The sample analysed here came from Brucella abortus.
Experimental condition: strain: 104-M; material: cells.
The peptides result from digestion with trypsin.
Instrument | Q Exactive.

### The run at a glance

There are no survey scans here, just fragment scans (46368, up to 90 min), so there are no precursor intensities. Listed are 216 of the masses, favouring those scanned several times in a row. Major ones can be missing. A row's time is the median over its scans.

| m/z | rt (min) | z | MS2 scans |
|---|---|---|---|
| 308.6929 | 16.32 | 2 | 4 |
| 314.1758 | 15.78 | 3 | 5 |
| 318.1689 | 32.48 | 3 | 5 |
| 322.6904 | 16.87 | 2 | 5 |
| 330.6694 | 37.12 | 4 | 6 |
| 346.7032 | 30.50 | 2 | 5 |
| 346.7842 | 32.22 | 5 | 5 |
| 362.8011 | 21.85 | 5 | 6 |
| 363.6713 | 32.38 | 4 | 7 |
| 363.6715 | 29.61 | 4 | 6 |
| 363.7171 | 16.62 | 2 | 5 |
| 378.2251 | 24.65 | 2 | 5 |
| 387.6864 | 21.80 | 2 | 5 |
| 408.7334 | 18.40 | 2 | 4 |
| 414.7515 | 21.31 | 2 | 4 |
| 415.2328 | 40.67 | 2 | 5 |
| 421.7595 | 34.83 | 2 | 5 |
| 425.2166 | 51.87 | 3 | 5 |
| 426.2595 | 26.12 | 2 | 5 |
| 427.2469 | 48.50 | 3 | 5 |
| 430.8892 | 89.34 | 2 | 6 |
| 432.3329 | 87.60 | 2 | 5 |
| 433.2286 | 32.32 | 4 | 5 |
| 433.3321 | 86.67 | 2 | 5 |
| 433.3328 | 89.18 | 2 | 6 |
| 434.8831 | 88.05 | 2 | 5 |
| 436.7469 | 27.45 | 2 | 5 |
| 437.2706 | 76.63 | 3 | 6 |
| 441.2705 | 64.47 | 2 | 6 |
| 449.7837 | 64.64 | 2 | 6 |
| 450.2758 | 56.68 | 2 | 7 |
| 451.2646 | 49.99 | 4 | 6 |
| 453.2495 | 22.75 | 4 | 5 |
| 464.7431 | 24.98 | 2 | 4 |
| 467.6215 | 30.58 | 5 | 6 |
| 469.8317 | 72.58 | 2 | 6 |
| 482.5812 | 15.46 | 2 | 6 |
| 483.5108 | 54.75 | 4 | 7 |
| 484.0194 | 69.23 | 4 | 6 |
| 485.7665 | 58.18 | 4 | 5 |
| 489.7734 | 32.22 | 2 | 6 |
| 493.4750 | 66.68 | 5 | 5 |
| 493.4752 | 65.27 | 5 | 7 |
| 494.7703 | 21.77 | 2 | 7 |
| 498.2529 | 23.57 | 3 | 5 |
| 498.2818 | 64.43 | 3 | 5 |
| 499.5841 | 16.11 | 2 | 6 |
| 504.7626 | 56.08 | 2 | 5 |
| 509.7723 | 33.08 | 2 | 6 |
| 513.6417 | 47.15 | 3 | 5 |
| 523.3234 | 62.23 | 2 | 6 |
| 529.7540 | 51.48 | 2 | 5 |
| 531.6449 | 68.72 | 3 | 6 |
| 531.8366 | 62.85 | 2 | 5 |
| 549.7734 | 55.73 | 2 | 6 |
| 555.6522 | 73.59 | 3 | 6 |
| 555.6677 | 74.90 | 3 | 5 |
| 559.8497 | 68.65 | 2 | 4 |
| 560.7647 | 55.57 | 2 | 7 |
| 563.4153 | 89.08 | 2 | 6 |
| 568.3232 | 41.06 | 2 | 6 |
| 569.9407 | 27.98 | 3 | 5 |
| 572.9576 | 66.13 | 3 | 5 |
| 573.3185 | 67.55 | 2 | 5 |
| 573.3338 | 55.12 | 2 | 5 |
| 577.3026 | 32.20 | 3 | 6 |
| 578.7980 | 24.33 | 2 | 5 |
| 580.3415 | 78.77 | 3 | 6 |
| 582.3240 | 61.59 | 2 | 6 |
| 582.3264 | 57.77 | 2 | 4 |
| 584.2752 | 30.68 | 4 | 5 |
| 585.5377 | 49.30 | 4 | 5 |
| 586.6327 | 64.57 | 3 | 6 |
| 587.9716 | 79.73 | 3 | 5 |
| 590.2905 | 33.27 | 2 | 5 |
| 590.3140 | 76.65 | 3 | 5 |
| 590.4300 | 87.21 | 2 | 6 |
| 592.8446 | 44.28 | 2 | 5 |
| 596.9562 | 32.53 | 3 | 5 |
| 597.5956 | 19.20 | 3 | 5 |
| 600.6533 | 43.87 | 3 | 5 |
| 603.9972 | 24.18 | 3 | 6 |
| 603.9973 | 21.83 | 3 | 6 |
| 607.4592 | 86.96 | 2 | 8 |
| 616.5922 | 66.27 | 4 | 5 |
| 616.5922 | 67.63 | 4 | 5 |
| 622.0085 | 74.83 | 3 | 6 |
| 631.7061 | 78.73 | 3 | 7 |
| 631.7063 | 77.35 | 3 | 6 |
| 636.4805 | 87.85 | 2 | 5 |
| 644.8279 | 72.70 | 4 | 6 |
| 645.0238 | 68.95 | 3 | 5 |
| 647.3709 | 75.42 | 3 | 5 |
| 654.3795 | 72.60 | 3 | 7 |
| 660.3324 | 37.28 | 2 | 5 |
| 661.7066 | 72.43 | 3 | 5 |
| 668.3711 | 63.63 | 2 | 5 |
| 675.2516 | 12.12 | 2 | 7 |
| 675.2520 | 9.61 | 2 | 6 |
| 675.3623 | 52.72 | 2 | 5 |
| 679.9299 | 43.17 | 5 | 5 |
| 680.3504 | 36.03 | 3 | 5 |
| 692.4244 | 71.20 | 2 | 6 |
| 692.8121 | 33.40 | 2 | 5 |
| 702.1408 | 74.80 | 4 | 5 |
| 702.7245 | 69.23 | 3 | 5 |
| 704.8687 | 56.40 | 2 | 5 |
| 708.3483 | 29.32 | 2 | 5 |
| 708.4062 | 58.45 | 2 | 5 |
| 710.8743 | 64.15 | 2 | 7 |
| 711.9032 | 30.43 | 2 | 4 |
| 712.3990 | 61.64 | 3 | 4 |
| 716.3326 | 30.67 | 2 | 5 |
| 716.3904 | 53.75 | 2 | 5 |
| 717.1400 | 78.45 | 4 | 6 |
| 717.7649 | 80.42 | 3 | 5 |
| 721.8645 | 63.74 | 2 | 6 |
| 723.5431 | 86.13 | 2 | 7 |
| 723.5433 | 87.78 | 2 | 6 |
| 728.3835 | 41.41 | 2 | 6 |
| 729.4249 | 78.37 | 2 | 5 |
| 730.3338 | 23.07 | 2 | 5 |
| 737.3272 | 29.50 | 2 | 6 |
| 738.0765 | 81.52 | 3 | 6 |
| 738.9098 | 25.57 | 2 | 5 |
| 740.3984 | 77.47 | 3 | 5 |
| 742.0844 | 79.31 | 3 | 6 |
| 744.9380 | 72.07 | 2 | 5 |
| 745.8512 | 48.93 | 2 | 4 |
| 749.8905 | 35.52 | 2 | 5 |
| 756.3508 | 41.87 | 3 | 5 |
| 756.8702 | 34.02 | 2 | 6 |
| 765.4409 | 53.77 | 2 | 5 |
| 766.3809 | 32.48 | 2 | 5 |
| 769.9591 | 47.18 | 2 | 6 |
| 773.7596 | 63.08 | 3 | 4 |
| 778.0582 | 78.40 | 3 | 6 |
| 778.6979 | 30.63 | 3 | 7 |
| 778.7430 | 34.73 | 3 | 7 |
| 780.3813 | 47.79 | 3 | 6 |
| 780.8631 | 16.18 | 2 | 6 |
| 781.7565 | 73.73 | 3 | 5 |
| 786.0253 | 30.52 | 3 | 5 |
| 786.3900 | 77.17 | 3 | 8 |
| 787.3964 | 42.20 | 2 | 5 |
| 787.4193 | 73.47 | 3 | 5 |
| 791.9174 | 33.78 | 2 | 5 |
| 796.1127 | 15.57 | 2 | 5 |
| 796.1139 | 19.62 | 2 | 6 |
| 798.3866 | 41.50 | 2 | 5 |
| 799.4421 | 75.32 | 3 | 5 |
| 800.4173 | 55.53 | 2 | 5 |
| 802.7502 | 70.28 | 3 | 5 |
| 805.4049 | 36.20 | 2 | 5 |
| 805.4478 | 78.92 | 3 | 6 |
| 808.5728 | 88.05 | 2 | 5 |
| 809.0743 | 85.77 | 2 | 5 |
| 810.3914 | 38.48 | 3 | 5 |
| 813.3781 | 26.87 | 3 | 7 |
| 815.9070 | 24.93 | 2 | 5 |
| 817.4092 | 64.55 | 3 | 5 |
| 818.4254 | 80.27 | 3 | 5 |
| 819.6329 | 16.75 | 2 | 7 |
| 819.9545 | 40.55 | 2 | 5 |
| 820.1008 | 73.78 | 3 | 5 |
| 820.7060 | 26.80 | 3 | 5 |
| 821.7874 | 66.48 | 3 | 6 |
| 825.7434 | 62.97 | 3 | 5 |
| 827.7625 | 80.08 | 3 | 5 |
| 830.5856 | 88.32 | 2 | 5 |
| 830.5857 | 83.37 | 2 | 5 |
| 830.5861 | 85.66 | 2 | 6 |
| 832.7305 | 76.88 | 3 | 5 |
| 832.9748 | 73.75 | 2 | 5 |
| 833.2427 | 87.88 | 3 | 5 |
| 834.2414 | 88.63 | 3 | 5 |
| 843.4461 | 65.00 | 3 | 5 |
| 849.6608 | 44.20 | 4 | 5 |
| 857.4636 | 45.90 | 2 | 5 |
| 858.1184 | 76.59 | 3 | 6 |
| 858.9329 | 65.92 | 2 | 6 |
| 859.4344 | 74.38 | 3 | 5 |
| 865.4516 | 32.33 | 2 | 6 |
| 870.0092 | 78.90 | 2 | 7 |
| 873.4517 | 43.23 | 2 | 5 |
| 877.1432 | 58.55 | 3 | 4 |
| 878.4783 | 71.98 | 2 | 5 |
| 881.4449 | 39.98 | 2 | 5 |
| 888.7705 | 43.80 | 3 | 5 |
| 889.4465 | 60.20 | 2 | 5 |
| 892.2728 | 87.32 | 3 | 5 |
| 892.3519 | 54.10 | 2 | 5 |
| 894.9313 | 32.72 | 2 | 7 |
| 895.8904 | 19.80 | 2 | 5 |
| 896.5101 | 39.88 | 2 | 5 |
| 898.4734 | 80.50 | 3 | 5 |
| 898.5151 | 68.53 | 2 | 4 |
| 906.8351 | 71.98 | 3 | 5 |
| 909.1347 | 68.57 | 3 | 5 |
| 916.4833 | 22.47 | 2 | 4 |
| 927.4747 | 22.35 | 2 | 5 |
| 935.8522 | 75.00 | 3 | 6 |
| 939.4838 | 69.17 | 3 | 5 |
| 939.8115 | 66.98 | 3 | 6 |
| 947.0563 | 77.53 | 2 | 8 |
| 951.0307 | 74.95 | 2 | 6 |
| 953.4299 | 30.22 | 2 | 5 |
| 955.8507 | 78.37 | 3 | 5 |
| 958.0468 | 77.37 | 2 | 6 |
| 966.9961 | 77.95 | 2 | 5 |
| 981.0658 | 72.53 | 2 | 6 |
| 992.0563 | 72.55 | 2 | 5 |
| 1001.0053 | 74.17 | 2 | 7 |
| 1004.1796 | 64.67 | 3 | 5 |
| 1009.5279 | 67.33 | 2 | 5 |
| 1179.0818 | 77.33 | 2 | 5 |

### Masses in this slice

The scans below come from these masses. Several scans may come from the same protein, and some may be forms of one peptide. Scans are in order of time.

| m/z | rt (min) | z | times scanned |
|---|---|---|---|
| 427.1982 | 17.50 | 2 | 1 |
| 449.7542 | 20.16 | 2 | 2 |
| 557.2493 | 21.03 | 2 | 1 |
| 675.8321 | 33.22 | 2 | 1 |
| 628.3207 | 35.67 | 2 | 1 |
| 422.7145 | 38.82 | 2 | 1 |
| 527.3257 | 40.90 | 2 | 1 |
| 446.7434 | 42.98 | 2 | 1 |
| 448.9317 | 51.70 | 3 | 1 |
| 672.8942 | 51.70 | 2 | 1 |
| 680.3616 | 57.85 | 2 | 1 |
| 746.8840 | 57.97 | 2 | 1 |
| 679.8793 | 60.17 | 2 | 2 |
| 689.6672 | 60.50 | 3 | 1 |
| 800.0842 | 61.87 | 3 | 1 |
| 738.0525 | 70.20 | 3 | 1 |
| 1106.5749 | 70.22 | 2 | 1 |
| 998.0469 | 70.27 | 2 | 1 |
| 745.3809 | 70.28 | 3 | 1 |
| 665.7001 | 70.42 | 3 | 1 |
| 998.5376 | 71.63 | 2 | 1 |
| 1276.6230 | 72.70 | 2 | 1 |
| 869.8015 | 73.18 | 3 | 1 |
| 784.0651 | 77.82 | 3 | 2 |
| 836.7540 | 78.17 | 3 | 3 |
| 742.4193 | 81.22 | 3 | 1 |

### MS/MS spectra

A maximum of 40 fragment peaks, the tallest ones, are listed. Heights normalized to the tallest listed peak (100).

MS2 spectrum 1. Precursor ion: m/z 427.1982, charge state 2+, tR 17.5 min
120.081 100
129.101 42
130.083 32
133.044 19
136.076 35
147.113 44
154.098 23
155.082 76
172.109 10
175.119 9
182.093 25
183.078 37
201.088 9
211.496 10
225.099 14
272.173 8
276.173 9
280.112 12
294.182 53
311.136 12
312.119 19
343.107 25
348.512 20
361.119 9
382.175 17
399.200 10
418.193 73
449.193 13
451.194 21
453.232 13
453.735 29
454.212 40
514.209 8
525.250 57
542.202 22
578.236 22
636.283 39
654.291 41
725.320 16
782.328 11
Annotation:
* 147.113 = y1 +K
* 294.182 = y2 +F
* 454.212 = y3 +C[+57.0215]
* 525.250 = y4 +A
* 654.291 = y5 +E
* 129.101 = y1-H2O
* 276.173 = y2-H2O
* 636.283 = y5-H2O
* 182.093 = b2-H2O
* 183.078 = b2-NH3
* 311.136 = b3-H2O
* 312.119 = b3-NH3
* 382.175 = b4-H2O
* 542.202 = b5-H2O
* 172.109 = a2
* 418.193 = parent-H2O++
* 201.088 = int AE
* 343.107 = int EAC[+57.0215]-H2O
* 361.119 = int EAC[+57.0215]
* 120.081 = imm(F)
* 133.044 = imm(C(cam))
Candidates, best first: {"QAEAC[+57.0215]FK": "very high, 99%"}

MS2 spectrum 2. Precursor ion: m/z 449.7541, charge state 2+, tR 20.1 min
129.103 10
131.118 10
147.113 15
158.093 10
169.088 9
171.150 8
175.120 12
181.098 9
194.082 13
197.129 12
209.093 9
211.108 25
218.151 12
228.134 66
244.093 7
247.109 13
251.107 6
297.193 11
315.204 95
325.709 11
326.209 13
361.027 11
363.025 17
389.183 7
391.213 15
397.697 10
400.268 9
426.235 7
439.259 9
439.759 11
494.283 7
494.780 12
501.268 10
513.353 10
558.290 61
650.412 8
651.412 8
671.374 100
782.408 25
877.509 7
Annotation:
* 147.113 = y1 +K
* 218.151 = y2 +A
* 315.204 = y3 +P
* 501.268 = y5 +GE
* 558.290 = y6 +G
* 671.374 = y7 +L
* 228.134 = b2 +VQ
* 129.103 = y1-H2O
* 297.193 = y3-H2O
* 426.235 = y4-H2O
* 782.408 = y8-NH3
* 391.213 = y8-H2O++
* 211.108 = b2-NH3
* 244.093 = int GGE
Candidates, best first: {"VQLGGEPAK": "very high, 99%"}

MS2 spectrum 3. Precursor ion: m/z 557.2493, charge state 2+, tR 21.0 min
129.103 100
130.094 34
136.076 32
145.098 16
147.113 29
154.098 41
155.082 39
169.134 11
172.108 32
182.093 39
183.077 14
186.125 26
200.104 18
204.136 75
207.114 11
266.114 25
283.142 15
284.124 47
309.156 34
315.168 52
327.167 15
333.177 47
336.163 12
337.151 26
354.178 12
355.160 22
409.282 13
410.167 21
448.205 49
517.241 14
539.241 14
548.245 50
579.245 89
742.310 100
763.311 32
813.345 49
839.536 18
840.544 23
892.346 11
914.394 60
Annotation:
* 147.113 = y1 +K
* 204.136 = y2 +G
* 333.177 = y3 +E
* 448.205 = y4 +D
* 579.245 = y5 +M
* 742.310 = y6 +Y
* 813.345 = y7 +A
* 914.394 = y8 +T
* 200.104 = b2 +QA
* 129.103 = y1-H2O
* 186.125 = y2-H2O
* 315.168 = y3-H2O
* 182.093 = b2-H2O
* 183.077 = b2-NH3
* 283.142 = b3-H2O
* 284.124 = b3-NH3
* 354.178 = b4-H2O
* 355.160 = b4-NH3
* 517.241 = b5-H2O
* 763.311 = b7-H2O
* 892.346 = b8-H2O
* 172.108 = a2
* 548.245 = parent-H2O++
* 136.076 = imm(Y)
Candidates, best first: {"QATAYMDEGK": "very high, 99%"}

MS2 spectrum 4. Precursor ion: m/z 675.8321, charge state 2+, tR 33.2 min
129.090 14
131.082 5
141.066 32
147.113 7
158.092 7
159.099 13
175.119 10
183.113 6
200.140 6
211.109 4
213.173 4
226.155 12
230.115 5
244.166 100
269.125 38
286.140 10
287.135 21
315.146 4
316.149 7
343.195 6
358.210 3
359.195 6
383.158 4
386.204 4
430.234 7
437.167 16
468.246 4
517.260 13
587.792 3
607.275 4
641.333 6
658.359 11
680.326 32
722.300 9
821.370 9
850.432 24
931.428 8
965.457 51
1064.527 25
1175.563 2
Annotation:
* 147.113 = y1 +K
* 244.166 = y2 +P
* 359.195 = y3 +D
* 430.234 = y4 +A
* 517.260 = y5 +S
* 680.326 = y6 +Y
* 850.432 = y8 +GI
* 965.457 = y9 +D
* 1064.527 = y10 +V
* 287.135 = b3 +GTQ
* 386.204 = b4 +V
* 226.155 = y2-H2O
* 1175.563 = y11-NH3
* 587.792 = y11-H2O++
* 141.066 = b2-H2O
* 269.125 = b3-H2O
* 131.082 = a2
* 358.210 = a4
* 230.115 = int TQ
* 286.140 = int DGI
* 437.167 = int YSAD
Candidates, best first: {"GTQVDGIYSADPK": "very high, 99%"}

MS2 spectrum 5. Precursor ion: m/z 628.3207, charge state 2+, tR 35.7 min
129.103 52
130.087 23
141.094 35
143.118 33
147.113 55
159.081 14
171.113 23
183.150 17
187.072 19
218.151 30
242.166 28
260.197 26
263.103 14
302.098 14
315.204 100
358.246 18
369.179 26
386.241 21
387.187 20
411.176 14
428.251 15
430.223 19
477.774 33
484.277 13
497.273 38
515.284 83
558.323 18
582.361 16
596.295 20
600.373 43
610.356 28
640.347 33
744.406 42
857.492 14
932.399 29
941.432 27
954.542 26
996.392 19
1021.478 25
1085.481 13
Annotation:
* 147.113 = y1 +K
* 218.151 = y2 +A
* 315.204 = y3 +P
* 558.323 = y5 +KD
* 744.406 = y6 +W
* 857.492 = y7 +L
* 954.542 = y8 +P
* 477.774 = y8++
* 187.072 = b2 +AD
* 302.098 = b3 +D
* 941.432 = b8
* 129.103 = y1-H2O
* 130.087 = y1-NH3
* 640.347 = int PLWKD
Candidates, best first: {"ADDPLWKDPAK": "very high, 99%"}

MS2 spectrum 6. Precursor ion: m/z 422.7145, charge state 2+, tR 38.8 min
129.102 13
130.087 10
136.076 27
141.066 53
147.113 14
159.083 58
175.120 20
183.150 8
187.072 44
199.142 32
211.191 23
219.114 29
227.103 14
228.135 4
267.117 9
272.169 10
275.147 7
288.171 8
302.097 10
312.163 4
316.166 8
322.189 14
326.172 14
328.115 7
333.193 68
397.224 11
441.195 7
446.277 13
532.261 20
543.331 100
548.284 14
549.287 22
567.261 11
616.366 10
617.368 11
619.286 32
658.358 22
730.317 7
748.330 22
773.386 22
Against scan 5, the neutral mass is about 411.21 Da lighter. Shared peaks include scan 5's b2, b3 and y1. Moved by the same mass, divided by the ion's charge: that scan's y6 to 333.193 (y2 here), y7 to 446.277 (y3 here), y8 to 543.331 (y4 here), y8++ to 272.169 (y4++ here).
Annotation:
* 147.113 = y1 +K
* 333.193 = y2 +W
* 446.277 = y3 +L
* 543.331 = y4 +P
* 272.169 = y4++
* 658.358 = y5 +D
* 773.386 = y6 +D
* 187.072 = b2 +AD
* 302.097 = b3 +D
* 129.102 = y1-H2O
* 130.087 = y1-NH3
* 316.166 = y2-NH3
* 326.172 = int DPL
* 328.115 = int DDP
* 397.224 = int PLW
Candidates, best first: {"ADDPLWK": "very high, 99%"}

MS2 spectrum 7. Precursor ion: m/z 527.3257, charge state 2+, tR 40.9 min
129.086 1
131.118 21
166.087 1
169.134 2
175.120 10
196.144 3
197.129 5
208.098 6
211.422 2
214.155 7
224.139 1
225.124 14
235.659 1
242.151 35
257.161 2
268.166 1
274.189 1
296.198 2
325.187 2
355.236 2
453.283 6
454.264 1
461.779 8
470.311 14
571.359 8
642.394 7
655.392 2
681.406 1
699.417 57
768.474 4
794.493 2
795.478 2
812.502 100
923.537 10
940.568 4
Annotation:
* 175.120 = y1 +R
* 274.189 = y2 +V
* 470.311 = y4 +PV
* 571.359 = y5 +T
* 642.394 = y6 +A
* 699.417 = y7 +G
* 812.502 = y8 +L
* 940.568 = y9 +Q
* 242.151 = b2 +IQ
* 355.236 = b3 +L
* 257.161 = y2-NH3
* 453.283 = y4-NH3
* 794.493 = y8-H2O
* 795.478 = y8-NH3
* 923.537 = y9-NH3
* 461.779 = y9-H2O++
* 224.139 = b2-H2O
* 225.124 = b2-NH3
* 214.155 = a2
* 169.134 = int PV-CO
* 197.129 = int PV
* 296.198 = int PVV
Candidates, best first: {"IQLGATPVVR": "very high, 99%"}

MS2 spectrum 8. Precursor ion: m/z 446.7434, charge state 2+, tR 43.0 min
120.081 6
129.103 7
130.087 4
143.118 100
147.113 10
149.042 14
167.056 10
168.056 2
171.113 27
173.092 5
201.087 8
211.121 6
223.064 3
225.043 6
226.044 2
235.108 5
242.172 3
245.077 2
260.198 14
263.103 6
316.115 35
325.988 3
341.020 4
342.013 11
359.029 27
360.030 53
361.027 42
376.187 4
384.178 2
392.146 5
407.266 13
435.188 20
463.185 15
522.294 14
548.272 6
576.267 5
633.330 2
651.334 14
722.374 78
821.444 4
Annotation:
* 147.113 = y1 +K
* 260.198 = y2 +L
* 407.266 = y3 +F
* 522.294 = y4 +D
* 651.334 = y5 +E
* 722.374 = y6 +A
* 821.444 = y7 +V
* 171.113 = b2 +AV
* 129.103 = y1-H2O
* 130.087 = y1-NH3
* 633.330 = y5-H2O
* 143.118 = a2
* 173.092 = int AE-CO
* 201.087 = int AE
* 235.108 = int DF-CO
* 245.077 = int ED
* 263.103 = int DF
* 316.115 = int AED
* 376.187 = int DFL
* 392.146 = int EDF
* 463.185 = int AEDF
* 120.081 = imm(F)
Candidates, best first: {"AVAEDFLK": "very high, 99%"}

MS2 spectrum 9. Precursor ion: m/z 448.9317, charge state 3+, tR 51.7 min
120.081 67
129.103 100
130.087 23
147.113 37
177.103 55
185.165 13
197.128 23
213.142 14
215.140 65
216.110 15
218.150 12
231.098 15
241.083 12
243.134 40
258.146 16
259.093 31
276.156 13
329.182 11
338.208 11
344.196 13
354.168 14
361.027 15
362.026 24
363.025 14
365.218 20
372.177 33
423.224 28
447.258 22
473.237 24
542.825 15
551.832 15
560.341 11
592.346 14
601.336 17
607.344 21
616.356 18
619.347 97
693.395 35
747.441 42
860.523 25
Annotation:
* 147.113 = y1 +K
* 276.156 = y2 +E
* 423.224 = y3 +F
* 619.347 = y5 +PV
* 747.441 = y6 +K
* 860.523 = y7 +L
* 551.832 = y9++ +EL
* 616.356 = y10++ +E
* 243.134 = b2 +IE
* 372.177 = b3 +E
* 129.103 = y1-H2O
* 130.087 = y1-NH3
* 258.146 = y2-H2O
* 601.336 = y5-H2O
* 365.218 = y6-H2O++
* 542.825 = y9-H2O++
* 607.344 = y10-H2O++
* 354.168 = b3-H2O
* 215.140 = a2
* 197.128 = int PV
* 231.098 = int EE-CO
* 241.083 = int EE-H2O
* 259.093 = int EE
* 344.196 = int PVF
* 120.081 = imm(F)
Candidates, best first: {"IEELLKPVFEK": "very high, 99%"}

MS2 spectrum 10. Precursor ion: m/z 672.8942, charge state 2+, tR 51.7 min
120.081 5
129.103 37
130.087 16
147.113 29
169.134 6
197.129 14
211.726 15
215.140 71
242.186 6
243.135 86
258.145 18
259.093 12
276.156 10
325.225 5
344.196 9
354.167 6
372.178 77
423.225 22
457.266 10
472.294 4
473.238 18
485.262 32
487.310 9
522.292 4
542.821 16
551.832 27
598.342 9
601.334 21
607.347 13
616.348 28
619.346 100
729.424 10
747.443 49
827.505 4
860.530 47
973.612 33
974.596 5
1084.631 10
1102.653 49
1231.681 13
Same neutral mass as scan 9, at another charge and at about the same time. Recurring here: that scan's y1, y2, y3, y5, y6, y7, y9++ and y10++.
Annotation:
* 147.113 = y1 +K
* 276.156 = y2 +E
* 423.225 = y3 +F
* 522.292 = y4 +V
* 619.346 = y5 +P
* 747.443 = y6 +K
* 860.530 = y7 +L
* 973.612 = y8 +L
* 487.310 = y8++
* 1102.653 = y9 +E
* 551.832 = y9++
* 616.348 = y10++ +E
* 243.135 = b2 +IE
* 372.178 = b3 +E
* 485.262 = b4 +L
* 598.342 = b5 +L
* 129.103 = y1-H2O
* 130.087 = y1-NH3
* 258.145 = y2-H2O
* 601.334 = y5-H2O
* 729.424 = y6-H2O
* 542.821 = y9-H2O++
* 607.347 = y10-H2O++
* 354.167 = b3-H2O
* 215.140 = a2
* 457.266 = a4
* 169.134 = int PV-CO
* 197.129 = int PV
* 242.186 = int LK
* 259.093 = int EE
* 325.225 = int KPV
* 344.196 = int PVF
* 472.294 = int KPVF
* 473.238 = int PVFE
* 120.081 = imm(F)
Candidates, best first: {"IEELLKPVFEK": "very high, 99%"}

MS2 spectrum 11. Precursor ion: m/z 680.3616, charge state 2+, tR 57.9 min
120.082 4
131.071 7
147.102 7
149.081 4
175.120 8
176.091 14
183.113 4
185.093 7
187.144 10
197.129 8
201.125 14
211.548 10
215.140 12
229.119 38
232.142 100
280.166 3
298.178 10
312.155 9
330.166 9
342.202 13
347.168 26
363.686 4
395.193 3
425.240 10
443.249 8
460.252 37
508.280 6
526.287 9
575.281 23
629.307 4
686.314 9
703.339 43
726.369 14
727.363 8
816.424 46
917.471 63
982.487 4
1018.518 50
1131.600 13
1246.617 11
Annotation:
* 175.120 = y1 +R
* 232.142 = y2 +G
* 347.168 = y3 +N[+0.9840]
* 460.252 = y4 +L
* 575.281 = y5 +D
* 703.339 = y6 +Q
* 816.424 = y7 +L
* 917.471 = y8 +T
* 1018.518 = y9 +T
* 1131.600 = y10 +L
* 229.119 = b2 +LD
* 342.202 = b3 +L
* 443.249 = b4 +T
* 686.314 = y6-NH3
* 425.240 = b4-H2O
* 526.287 = b5-H2O
* 201.125 = a2
* 187.144 = int LT-CO
* 197.129 = int LT-H2O
* 215.140 = int LT
* 312.155 = int DLT-H2O
* 330.166 = int DLT
Candidates, best first: {"LDLTTLQDLN[+0.9840]GR": "very high, 99%"}

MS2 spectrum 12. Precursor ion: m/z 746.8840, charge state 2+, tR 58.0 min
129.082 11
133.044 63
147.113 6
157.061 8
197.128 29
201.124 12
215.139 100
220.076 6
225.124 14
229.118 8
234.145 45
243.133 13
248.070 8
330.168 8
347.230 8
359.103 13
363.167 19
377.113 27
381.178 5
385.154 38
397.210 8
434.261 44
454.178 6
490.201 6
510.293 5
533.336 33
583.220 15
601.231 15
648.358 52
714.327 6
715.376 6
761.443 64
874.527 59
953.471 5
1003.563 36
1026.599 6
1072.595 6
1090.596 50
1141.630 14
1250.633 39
Annotation:
* 147.113 = y1 +K
* 234.145 = y2 +S
* 347.230 = y3 +I
* 434.261 = y4 +S
* 533.336 = y5 +V
* 648.358 = y6 +D
* 761.443 = y7 +L
* 874.527 = y8 +L
* 1003.563 = y9 +E
* 1090.596 = y10 +S
* 1250.633 = y11 +C[+57.0215]
* 243.133 = b2 +EI
* 490.201 = b4 +C[+57.0215]S
* 1072.595 = y10-H2O
* 225.124 = b2-H2O
* 385.154 = b3-H2O
* 601.231 = b5-H2O
* 215.139 = a2
* 201.124 = int SI
* 220.076 = int C[+57.0215]S-CO
* 229.118 = int LD
* 248.070 = int C[+57.0215]S
* 330.168 = int SEL
* 359.103 = int C[+57.0215]SE-H2O
* 377.113 = int C[+57.0215]SE
* 133.044 = imm(C(cam))
Candidates, best first: {"EIC[+57.0215]SELLDVSISK": "very high, 99%"}

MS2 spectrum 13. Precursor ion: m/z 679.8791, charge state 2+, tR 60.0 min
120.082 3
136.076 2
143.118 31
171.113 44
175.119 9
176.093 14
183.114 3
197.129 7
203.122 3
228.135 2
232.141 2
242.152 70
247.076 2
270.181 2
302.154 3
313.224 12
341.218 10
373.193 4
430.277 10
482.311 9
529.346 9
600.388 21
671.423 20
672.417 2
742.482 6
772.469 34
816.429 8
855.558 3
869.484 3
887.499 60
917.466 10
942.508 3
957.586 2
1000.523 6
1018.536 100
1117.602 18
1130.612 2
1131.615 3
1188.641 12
Annotation:
* 175.119 = y1 +R
* 430.277 = y4 +ALA
* 529.346 = y5 +V
* 600.388 = y6 +A
* 671.423 = y7 +A
* 772.469 = y8 +T
* 887.499 = y9 +D
* 1018.536 = y10 +M
* 1117.602 = y11 +V
* 1188.641 = y12 +A
* 171.113 = b2 +GL
* 242.152 = b3 +A
* 341.218 = b4 +V
* 1000.523 = b11
* 869.484 = y9-H2O
* 143.118 = a2
* 313.224 = a4
* 247.076 = int MD
* 302.154 = int AVM
Candidates, best first: {"GLAVMDTAAVALAR": "very high, 99%"}

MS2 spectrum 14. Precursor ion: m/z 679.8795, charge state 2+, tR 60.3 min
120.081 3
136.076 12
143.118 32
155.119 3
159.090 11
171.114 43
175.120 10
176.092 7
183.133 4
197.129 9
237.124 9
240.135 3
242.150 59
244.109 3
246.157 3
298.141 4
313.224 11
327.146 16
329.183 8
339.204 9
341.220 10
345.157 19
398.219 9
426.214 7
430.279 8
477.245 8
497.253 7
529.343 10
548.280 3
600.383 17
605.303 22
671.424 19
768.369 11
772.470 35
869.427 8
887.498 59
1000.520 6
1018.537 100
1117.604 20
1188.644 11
Same precursor as scan 13 and at about the same time. The peaks in common include scan 13's y5, y6, y7, y8, y9, y10, y11 and y12.
Annotation:
* 175.120 = y1 +R
* 246.157 = y2 +A
* 430.279 = y4 +AL
* 529.343 = y5 +V
* 600.383 = y6 +A
* 671.424 = y7 +A
* 772.470 = y8 +T
* 887.498 = y9 +D
* 1018.537 = y10 +M
* 1117.604 = y11 +V
* 1188.644 = y12 +A
* 171.114 = b2 +GL
* 242.150 = b3 +A
* 341.220 = b4 +V
* 1000.520 = b11
* 143.118 = a2
* 313.224 = a4
Candidates, best first: {"GLAVMDTAAVALAR": "very high, 99%"}

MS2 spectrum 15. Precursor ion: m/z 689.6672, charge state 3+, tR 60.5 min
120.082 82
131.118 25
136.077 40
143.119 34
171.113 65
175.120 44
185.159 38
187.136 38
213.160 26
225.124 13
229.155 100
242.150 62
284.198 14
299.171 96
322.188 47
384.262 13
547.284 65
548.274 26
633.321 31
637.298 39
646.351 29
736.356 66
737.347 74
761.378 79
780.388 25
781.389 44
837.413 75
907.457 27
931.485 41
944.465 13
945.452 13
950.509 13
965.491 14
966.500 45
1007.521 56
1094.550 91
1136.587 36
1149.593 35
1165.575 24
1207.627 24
Annotation:
* 175.120 = y1 +R
* 547.284 = y5
* 646.351 = y6 +V
* 761.378 = y7 +D
* 931.485 = y9 +GI
* 120.082 = imm(F)
Candidates, best first: {"ASGEALMGSQGFGIDVSVADR": "high, 90%"}

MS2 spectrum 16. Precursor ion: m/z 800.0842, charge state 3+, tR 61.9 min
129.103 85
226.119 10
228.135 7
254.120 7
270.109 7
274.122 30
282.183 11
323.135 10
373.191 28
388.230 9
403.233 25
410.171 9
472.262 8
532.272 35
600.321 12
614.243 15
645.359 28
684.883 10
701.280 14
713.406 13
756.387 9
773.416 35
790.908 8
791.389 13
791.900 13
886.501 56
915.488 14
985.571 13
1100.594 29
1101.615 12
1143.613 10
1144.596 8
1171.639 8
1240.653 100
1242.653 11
Annotation:
* 403.233 = y4
* 532.272 = y5 +E
* 645.359 = y6 +I
* 773.416 = y7 +Q
* 886.501 = y8 +I
* 985.571 = y9 +V
* 1100.594 = y10 +D
* 1171.639 = y11 +A
* 274.122 = b2 +LC[+57.0215]
* 373.191 = b3 +V
* 472.262 = b4 +V
* 600.321 = b5 +Q
* 713.406 = b6 +I
* 129.103 = y1-H2O
* 756.387 = y7-NH3
* 790.908 = y16-H2O++
* 791.389 = y16-NH3++
* 228.135 = int VQ
* 270.109 = int PGD
Candidates, best first: {"LC[+57.0215]VVQISPGDGTADVIQIEAGQK": "very high, 99%"}

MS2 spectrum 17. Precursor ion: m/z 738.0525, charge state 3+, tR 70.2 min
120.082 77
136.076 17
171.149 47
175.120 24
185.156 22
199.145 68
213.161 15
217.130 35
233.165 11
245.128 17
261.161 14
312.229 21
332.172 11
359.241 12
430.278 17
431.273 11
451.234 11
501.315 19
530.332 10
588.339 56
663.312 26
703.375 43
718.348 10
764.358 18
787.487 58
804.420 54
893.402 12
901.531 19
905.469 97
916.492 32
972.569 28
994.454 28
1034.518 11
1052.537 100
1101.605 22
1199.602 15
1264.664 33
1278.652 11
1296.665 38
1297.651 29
Annotation:
* 175.120 = y1 +R
* 359.241 = y3 +AL
* 430.278 = y4 +A
* 501.315 = y5 +A
* 703.375 = y7 +DS
* 804.420 = y8 +T
* 905.469 = y9 +T
* 1052.537 = y10 +F
* 1199.602 = y11 +F
* 1296.665 = y12 +P
* 199.145 = b2 +VV
* 312.229 = b3 +I
* 530.332 = b5 +FA
* 916.492 = b10
* 1034.518 = y10-H2O
* 1278.652 = y12-H2O
* 171.149 = a2
* 233.165 = int IF-CO
* 245.128 = int PF
* 261.161 = int IF
* 120.082 = imm(F)
Candidates, best first: {"VVIFAGGTGNPFFTTDSAAALR": "very high, 99%"}
Apparently also in the isolation window: LVYEANPIAFLAR (2+, m/z 738.92): b2 213.161, y7 787.487, y8 901.531, y9 972.569, y10 1101.605, y11 1264.664

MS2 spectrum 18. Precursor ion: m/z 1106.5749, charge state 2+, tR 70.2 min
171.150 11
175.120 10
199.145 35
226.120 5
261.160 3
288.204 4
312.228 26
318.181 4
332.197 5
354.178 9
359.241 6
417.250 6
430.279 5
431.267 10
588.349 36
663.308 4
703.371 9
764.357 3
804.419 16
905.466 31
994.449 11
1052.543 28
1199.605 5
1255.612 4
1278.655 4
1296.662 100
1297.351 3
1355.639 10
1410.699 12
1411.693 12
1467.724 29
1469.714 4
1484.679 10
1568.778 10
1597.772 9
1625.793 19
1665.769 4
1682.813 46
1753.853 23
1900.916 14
Same neutral mass as scan 17, in a different charge state and at about the same time. Recurring here: that scan's y3, y4, y7, y8, y9, y10, y11 and y12.
Annotation:
* 175.120 = y1 +R
* 288.204 = y2 +L
* 359.241 = y3 +A
* 430.279 = y4 +A
* 588.349 = y6 +SA
* 703.371 = y7 +D
* 804.419 = y8 +T
* 905.466 = y9 +T
* 1052.543 = y10 +F
* 1199.605 = y11 +F
* 1296.662 = y12 +P
* 1410.699 = y13 +N
* 1467.724 = y14 +G
* 1568.778 = y15 +T
* 1625.793 = y16 +G
* 1682.813 = y17 +G
* 1753.853 = y18 +A
* 1900.916 = y19 +F
* 199.145 = b2 +VV
* 312.228 = b3 +I
* 1278.655 = y12-H2O
* 1665.769 = y17-NH3
* 171.150 = a2
* 261.160 = int IF
* 332.197 = int IFA
* 431.267 = int VIFA
* 1411.693 = y13 isotope
Candidates, best first: {"VVIFAGGTGNPFFTTDSAAALR": "very high, 99%"}

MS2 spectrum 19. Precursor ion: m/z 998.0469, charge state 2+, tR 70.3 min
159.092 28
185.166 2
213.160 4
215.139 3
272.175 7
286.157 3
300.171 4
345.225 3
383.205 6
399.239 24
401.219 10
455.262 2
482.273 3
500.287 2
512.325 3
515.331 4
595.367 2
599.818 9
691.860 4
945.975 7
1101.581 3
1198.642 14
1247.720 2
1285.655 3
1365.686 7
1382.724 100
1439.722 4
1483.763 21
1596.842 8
Annotation:
* 345.225 = y3 +AVR
* 515.331 = y5 +GI
* 1101.581 = y10
* 1198.642 = y11 +P
* 599.818 = y11++
* 1285.655 = y12 +S
* 1382.724 = y13 +P
* 691.860 = y13++
* 1483.763 = y14 +T
* 1596.842 = y15 +L
* 213.160 = b2 +IV
* 399.239 = b3 +W
* 512.325 = b4 +L
* 1365.686 = y13-NH3
* 595.367 = b5-H2O
* 185.166 = a2
* 215.139 = int LT
* 272.175 = int WL-CO
* 286.157 = int VW
* 300.171 = int WL
* 383.205 = int WLT-H2O
* 401.219 = int WLT
* 500.287 = int VWLT
* 159.092 = imm(W)
Candidates, best first: {"IVWLTPSPANNTWGIAVR": "very high, 99%"}

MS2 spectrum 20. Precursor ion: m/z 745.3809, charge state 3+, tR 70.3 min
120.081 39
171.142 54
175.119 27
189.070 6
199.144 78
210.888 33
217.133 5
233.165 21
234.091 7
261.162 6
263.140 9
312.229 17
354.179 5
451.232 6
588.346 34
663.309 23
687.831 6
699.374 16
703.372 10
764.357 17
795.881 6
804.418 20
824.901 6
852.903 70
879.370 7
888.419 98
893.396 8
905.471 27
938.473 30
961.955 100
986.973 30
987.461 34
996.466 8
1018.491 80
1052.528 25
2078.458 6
Annotation: no ion series assigned
Candidates, best first: no confident match

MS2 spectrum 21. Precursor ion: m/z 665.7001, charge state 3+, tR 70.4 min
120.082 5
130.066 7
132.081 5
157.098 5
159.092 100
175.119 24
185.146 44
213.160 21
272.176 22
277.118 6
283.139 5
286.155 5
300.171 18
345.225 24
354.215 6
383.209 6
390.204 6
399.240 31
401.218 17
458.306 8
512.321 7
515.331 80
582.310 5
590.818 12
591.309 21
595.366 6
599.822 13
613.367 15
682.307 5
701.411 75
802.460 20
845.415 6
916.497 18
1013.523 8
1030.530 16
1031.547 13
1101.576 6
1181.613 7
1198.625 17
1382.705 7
The same neutral mass as scan 19, in a different charge state and at about the same time. Recurring here: scan 19's b3, b4, y3, y5, y10, y11, y11++ and y13.
Annotation:
* 175.119 = y1 +R
* 345.225 = y3 +AV
* 458.306 = y4 +I
* 515.331 = y5 +G
* 701.411 = y6 +W
* 802.460 = y7 +T
* 916.497 = y8 +N
* 1030.530 = y9 +N
* 1101.576 = y10 +A
* 1198.625 = y11 +P
* 599.822 = y11++
* 1382.705 = y13 +PS
* 213.160 = b2 +IV
* 399.240 = b3 +W
* 512.321 = b4 +L
* 613.367 = b5 +T
* 1013.523 = y9-NH3
* 1181.613 = y11-NH3
* 590.818 = y11-H2O++
* 591.309 = y11-NH3++
* 595.366 = b5-H2O
* 272.176 = int WL-CO
* 283.139 = int PAN
* 286.155 = int VW
* 300.171 = int WL
* 383.209 = int WLT-H2O
* 401.218 = int WLT
* 159.092 = imm(W)
Candidates, best first: {"IVWLTPSPANNTWGIAVR": "very high, 99%"}

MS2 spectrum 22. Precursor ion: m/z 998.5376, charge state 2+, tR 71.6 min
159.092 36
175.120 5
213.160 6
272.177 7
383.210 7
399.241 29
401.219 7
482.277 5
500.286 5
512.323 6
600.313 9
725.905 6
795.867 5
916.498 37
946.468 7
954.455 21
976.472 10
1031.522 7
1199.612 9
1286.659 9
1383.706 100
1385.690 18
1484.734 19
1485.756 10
Relative to scan 19, this peptide measures about 0.98 Da heavier. Shared peaks include that scan's b2, b3 and b4. Moved by the same mass, divided by the ion's charge: scan 19's y11 to 1199.612, y11++ to 600.313, y12 to 1286.659, y13 to 1383.706, y14 to 1484.734.
Annotation:
* 175.120 = y1 +R
* 916.498 = y8
* 1031.522 = y9 +N[+0.9840]
* 1199.612 = y11 +PA
* 600.313 = y11++
* 1286.659 = y12 +S
* 1383.706 = y13 +P
* 1484.734 = y14 +T
* 213.160 = b2 +IV
* 399.241 = b3 +W
* 512.323 = b4 +L
* 383.210 = int WLT-H2O
* 401.219 = int WLT
* 500.286 = int VWLT
* 159.092 = imm(W)
Candidates, best first: {"IVWLTPSPAN[+0.9840]NTWGIAVR": "high, 95%"}

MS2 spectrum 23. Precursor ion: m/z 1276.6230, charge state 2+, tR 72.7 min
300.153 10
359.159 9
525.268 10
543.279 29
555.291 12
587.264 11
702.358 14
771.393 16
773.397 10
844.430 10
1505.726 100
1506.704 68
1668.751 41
Annotation:
* 555.291 = y4
* 702.358 = y5 +F
* 773.397 = y6 +A
* 844.430 = y7 +A
* 1505.726 = y13
* 1668.751 = y14 +Y
* 543.279 = b6
* 771.393 = b8 +ID
* 525.268 = b6-H2O
* 300.153 = int GEI
Candidates, best first: {"AITAGEIDIYPEYTGNAAFFFNK": "high, 90%"}

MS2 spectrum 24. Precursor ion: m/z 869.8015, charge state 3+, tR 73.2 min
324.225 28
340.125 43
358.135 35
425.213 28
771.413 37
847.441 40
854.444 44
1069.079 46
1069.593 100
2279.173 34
Annotation:
* 1069.079 = y20++
* 358.135 = b3 +ENN
* 847.441 = b15++
* 340.125 = b3-H2O
Candidates, best first: {"ENNIPIIVYSIHENGGLADILQGK": "low, 60%", "something unlisted": "low, 40%"}

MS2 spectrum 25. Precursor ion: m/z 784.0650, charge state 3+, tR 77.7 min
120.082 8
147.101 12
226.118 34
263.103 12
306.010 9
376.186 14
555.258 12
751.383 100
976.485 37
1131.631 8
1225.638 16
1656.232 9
Annotation:
* 555.258 = y4
* 751.383 = y6 +PV
* 976.485 = y8 +PQ
* 263.103 = b2 +FD
* 376.186 = b3 +L
* 1225.638 = b12-H2O
* 226.118 = int PQ
* 120.082 = imm(F)
Candidates, best first: {"FDLAVLAHAFGTMPQPVFC[+57.0215]TK": "high, 90%"}

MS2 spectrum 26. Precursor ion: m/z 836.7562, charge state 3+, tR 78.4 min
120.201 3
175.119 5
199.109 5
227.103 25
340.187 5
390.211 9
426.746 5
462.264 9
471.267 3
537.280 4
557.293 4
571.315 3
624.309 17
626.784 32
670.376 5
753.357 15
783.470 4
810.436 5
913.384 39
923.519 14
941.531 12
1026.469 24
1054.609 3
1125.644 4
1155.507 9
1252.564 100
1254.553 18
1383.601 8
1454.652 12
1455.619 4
Annotation:
* 175.119 = y1 +R
* 390.211 = y3 +SQ
* 537.280 = y4 +F
* 624.309 = y5 +S
* 753.357 = y6 +E
* 913.384 = y7 +C[+57.0215]
* 1026.469 = y8 +I
* 1155.507 = y9 +E
* 1252.564 = y10 +P
* 626.784 = y10++
* 1383.601 = y11 +M
* 1454.652 = y12 +A
* 571.315 = b6
* 670.376 = b7 +V
* 783.470 = b8 +L
* 941.531 = b10 +SA
* 1054.609 = b11 +I
* 1125.644 = b12 +A
* 923.519 = b10-H2O
* 199.109 = int PE-CO
* 227.103 = int PE
* 340.187 = int PEI
Candidates, best first: {"IGVDSVVLSAIAMPEIC[+57.0215]ESFSQR": "very high, 99%"}

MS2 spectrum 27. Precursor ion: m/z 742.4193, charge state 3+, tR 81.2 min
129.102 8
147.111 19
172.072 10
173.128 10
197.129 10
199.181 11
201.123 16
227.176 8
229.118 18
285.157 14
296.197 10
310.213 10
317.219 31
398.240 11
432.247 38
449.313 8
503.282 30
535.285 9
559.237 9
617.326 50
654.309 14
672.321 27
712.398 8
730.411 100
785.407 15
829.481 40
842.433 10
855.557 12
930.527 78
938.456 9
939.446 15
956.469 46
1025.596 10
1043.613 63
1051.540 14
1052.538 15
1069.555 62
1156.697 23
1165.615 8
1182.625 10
Annotation:
* 147.111 = y1 +K
* 317.219 = y3 +GI
* 432.247 = y4 +N[+0.9840]
* 503.282 = y5 +A
* 617.326 = y6 +N
* 730.411 = y7 +L
* 829.481 = y8 +V
* 930.527 = y9 +T
* 1043.613 = y10 +L
* 1156.697 = y11 +I
* 229.118 = b2 +ID
* 672.321 = b7
* 785.407 = b8 +L
* 842.433 = b9 +G
* 956.469 = b10 +N
* 1069.555 = b11 +I
* 129.102 = y1-H2O
* 1025.596 = y10-H2O
* 654.309 = b7-H2O
* 938.456 = b10-H2O
* 939.446 = b10-NH3
* 1051.540 = b11-H2O
* 1052.538 = b11-NH3
* 1165.615 = b12-NH3
* 201.123 = a2
* 172.072 = int GN
* 199.181 = int II-CO
* 227.176 = int II
* 285.157 = int LGN
* 398.240 = int LGNI
Candidates, best first: {"IDTEGGVLGNIILTVLNAN[+0.9840]GIK": "very high, 99%"}

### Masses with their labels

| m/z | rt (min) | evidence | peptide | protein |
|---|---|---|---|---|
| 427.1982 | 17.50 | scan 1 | QAEAC[+57.0215]FK | 3-5 exonuclease family protein (Q57FQ1) |
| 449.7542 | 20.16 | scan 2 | VQLGGEPAK | ABC transporter, periplasmic substrate-binding protein, hypothetical (Q57FF5) |
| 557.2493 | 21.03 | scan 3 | QATAYMDEGK | pyrH |
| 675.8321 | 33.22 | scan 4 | GTQVDGIYSADPK | pyrH |
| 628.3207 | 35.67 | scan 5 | ADDPLWKDPAK | ABC transporter, periplasmic substrate-binding protein, hypothetical (Q57FF5) |
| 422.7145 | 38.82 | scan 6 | ADDPLWK | ABC transporter, periplasmic substrate-binding protein, hypothetical (Q57FF5) |
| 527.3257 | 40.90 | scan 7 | IQLGATPVVR | ABC transporter, periplasmic substrate-binding protein, hypothetical (Q57FF5) |
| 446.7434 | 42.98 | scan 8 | AVAEDFLK | ABC transporter, periplasmic substrate-binding protein, hypothetical (Q57FF5) |
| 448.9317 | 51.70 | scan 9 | IEELLKPVFEK | ABC transporter, periplasmic substrate-binding protein, hypothetical (Q57FF5) |
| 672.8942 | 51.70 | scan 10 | IEELLKPVFEK | ABC transporter, periplasmic substrate-binding protein, hypothetical (Q57FF5) |
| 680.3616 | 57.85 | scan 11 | LDLTTLQDLN[+0.9840]GR | ABC transporter, periplasmic substrate-binding protein, hypothetical (Q57FF5) |
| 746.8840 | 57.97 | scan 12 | EIC[+57.0215]SELLDVSISK | 3-5 exonuclease family protein (Q57FQ1) |
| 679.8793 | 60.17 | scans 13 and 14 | GLAVMDTAAVALAR | pyrH |
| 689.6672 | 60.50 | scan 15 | ASGEALMGSQGFGIDVSVADR | pyrH |
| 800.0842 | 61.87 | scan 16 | LC[+57.0215]VVQISPGDGTADVIQIEAGQK | 3-5 exonuclease family protein (Q57FQ1) |
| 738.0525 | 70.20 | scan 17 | VVIFAGGTGNPFFTTDSAAALR | pyrH |
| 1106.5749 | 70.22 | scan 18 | VVIFAGGTGNPFFTTDSAAALR | pyrH |
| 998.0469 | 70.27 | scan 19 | IVWLTPSPANNTWGIAVR | ABC transporter, periplasmic substrate-binding protein, hypothetical (Q57FF5) |
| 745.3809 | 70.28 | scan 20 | not assigned | - |
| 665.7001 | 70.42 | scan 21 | IVWLTPSPANNTWGIAVR | ABC transporter, periplasmic substrate-binding protein, hypothetical (Q57FF5) |
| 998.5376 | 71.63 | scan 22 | IVWLTPSPAN[+0.9840]NTWGIAVR | ABC transporter, periplasmic substrate-binding protein, hypothetical (Q57FF5) |
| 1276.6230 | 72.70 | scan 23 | AITAGEIDIYPEYTGNAAFFFNK | ABC transporter, periplasmic substrate-binding protein, hypothetical (Q57FF5) |
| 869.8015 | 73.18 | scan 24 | ENNIPIIVYSIHENGGLADILQGK (uncertain) | pyrH, if the peptide is right |
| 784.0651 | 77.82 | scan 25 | FDLAVLAHAFGTMPQPVFC[+57.0215]TK | 3-5 exonuclease family protein (Q57FQ1) |
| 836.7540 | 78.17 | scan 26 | IGVDSVVLSAIAMPEIC[+57.0215]ESFSQR | pyrH |
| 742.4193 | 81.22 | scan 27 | IDTEGGVLGNIILTVLNAN[+0.9840]GIK | ABC transporter, periplasmic substrate-binding protein, hypothetical (Q57FF5) |

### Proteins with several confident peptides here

- Scans 1, 12, 16 and 25: 4 peptides of 3-5 exonuclease family protein (BruAb1_0117, Q57FQ1). These scans cover residues 37-59, 82-102, 119-131 and 177-183 of its 205 residues.
- Scans 2, 5, 6, 7, 8, 9, 10, 11, 19, 21, 22, 23 and 27: 10 peptides of ABC transporter, periplasmic substrate-binding protein, hypothetical (BruAb1_0220, Q57FF5). These scans cover residues 32-53, 58-67, 69-102, 117-134 and 259-298 of its 304 residues.
- Scans 3, 4, 13, 14, 15, 17, 18 and 26: 6 peptides of Uridylate kinase (pyrH, Q57CX9). These scans cover residues 14-34, 96-150, 162-174 and 194-207 of its 240 residues. Scan 24 may belong here too.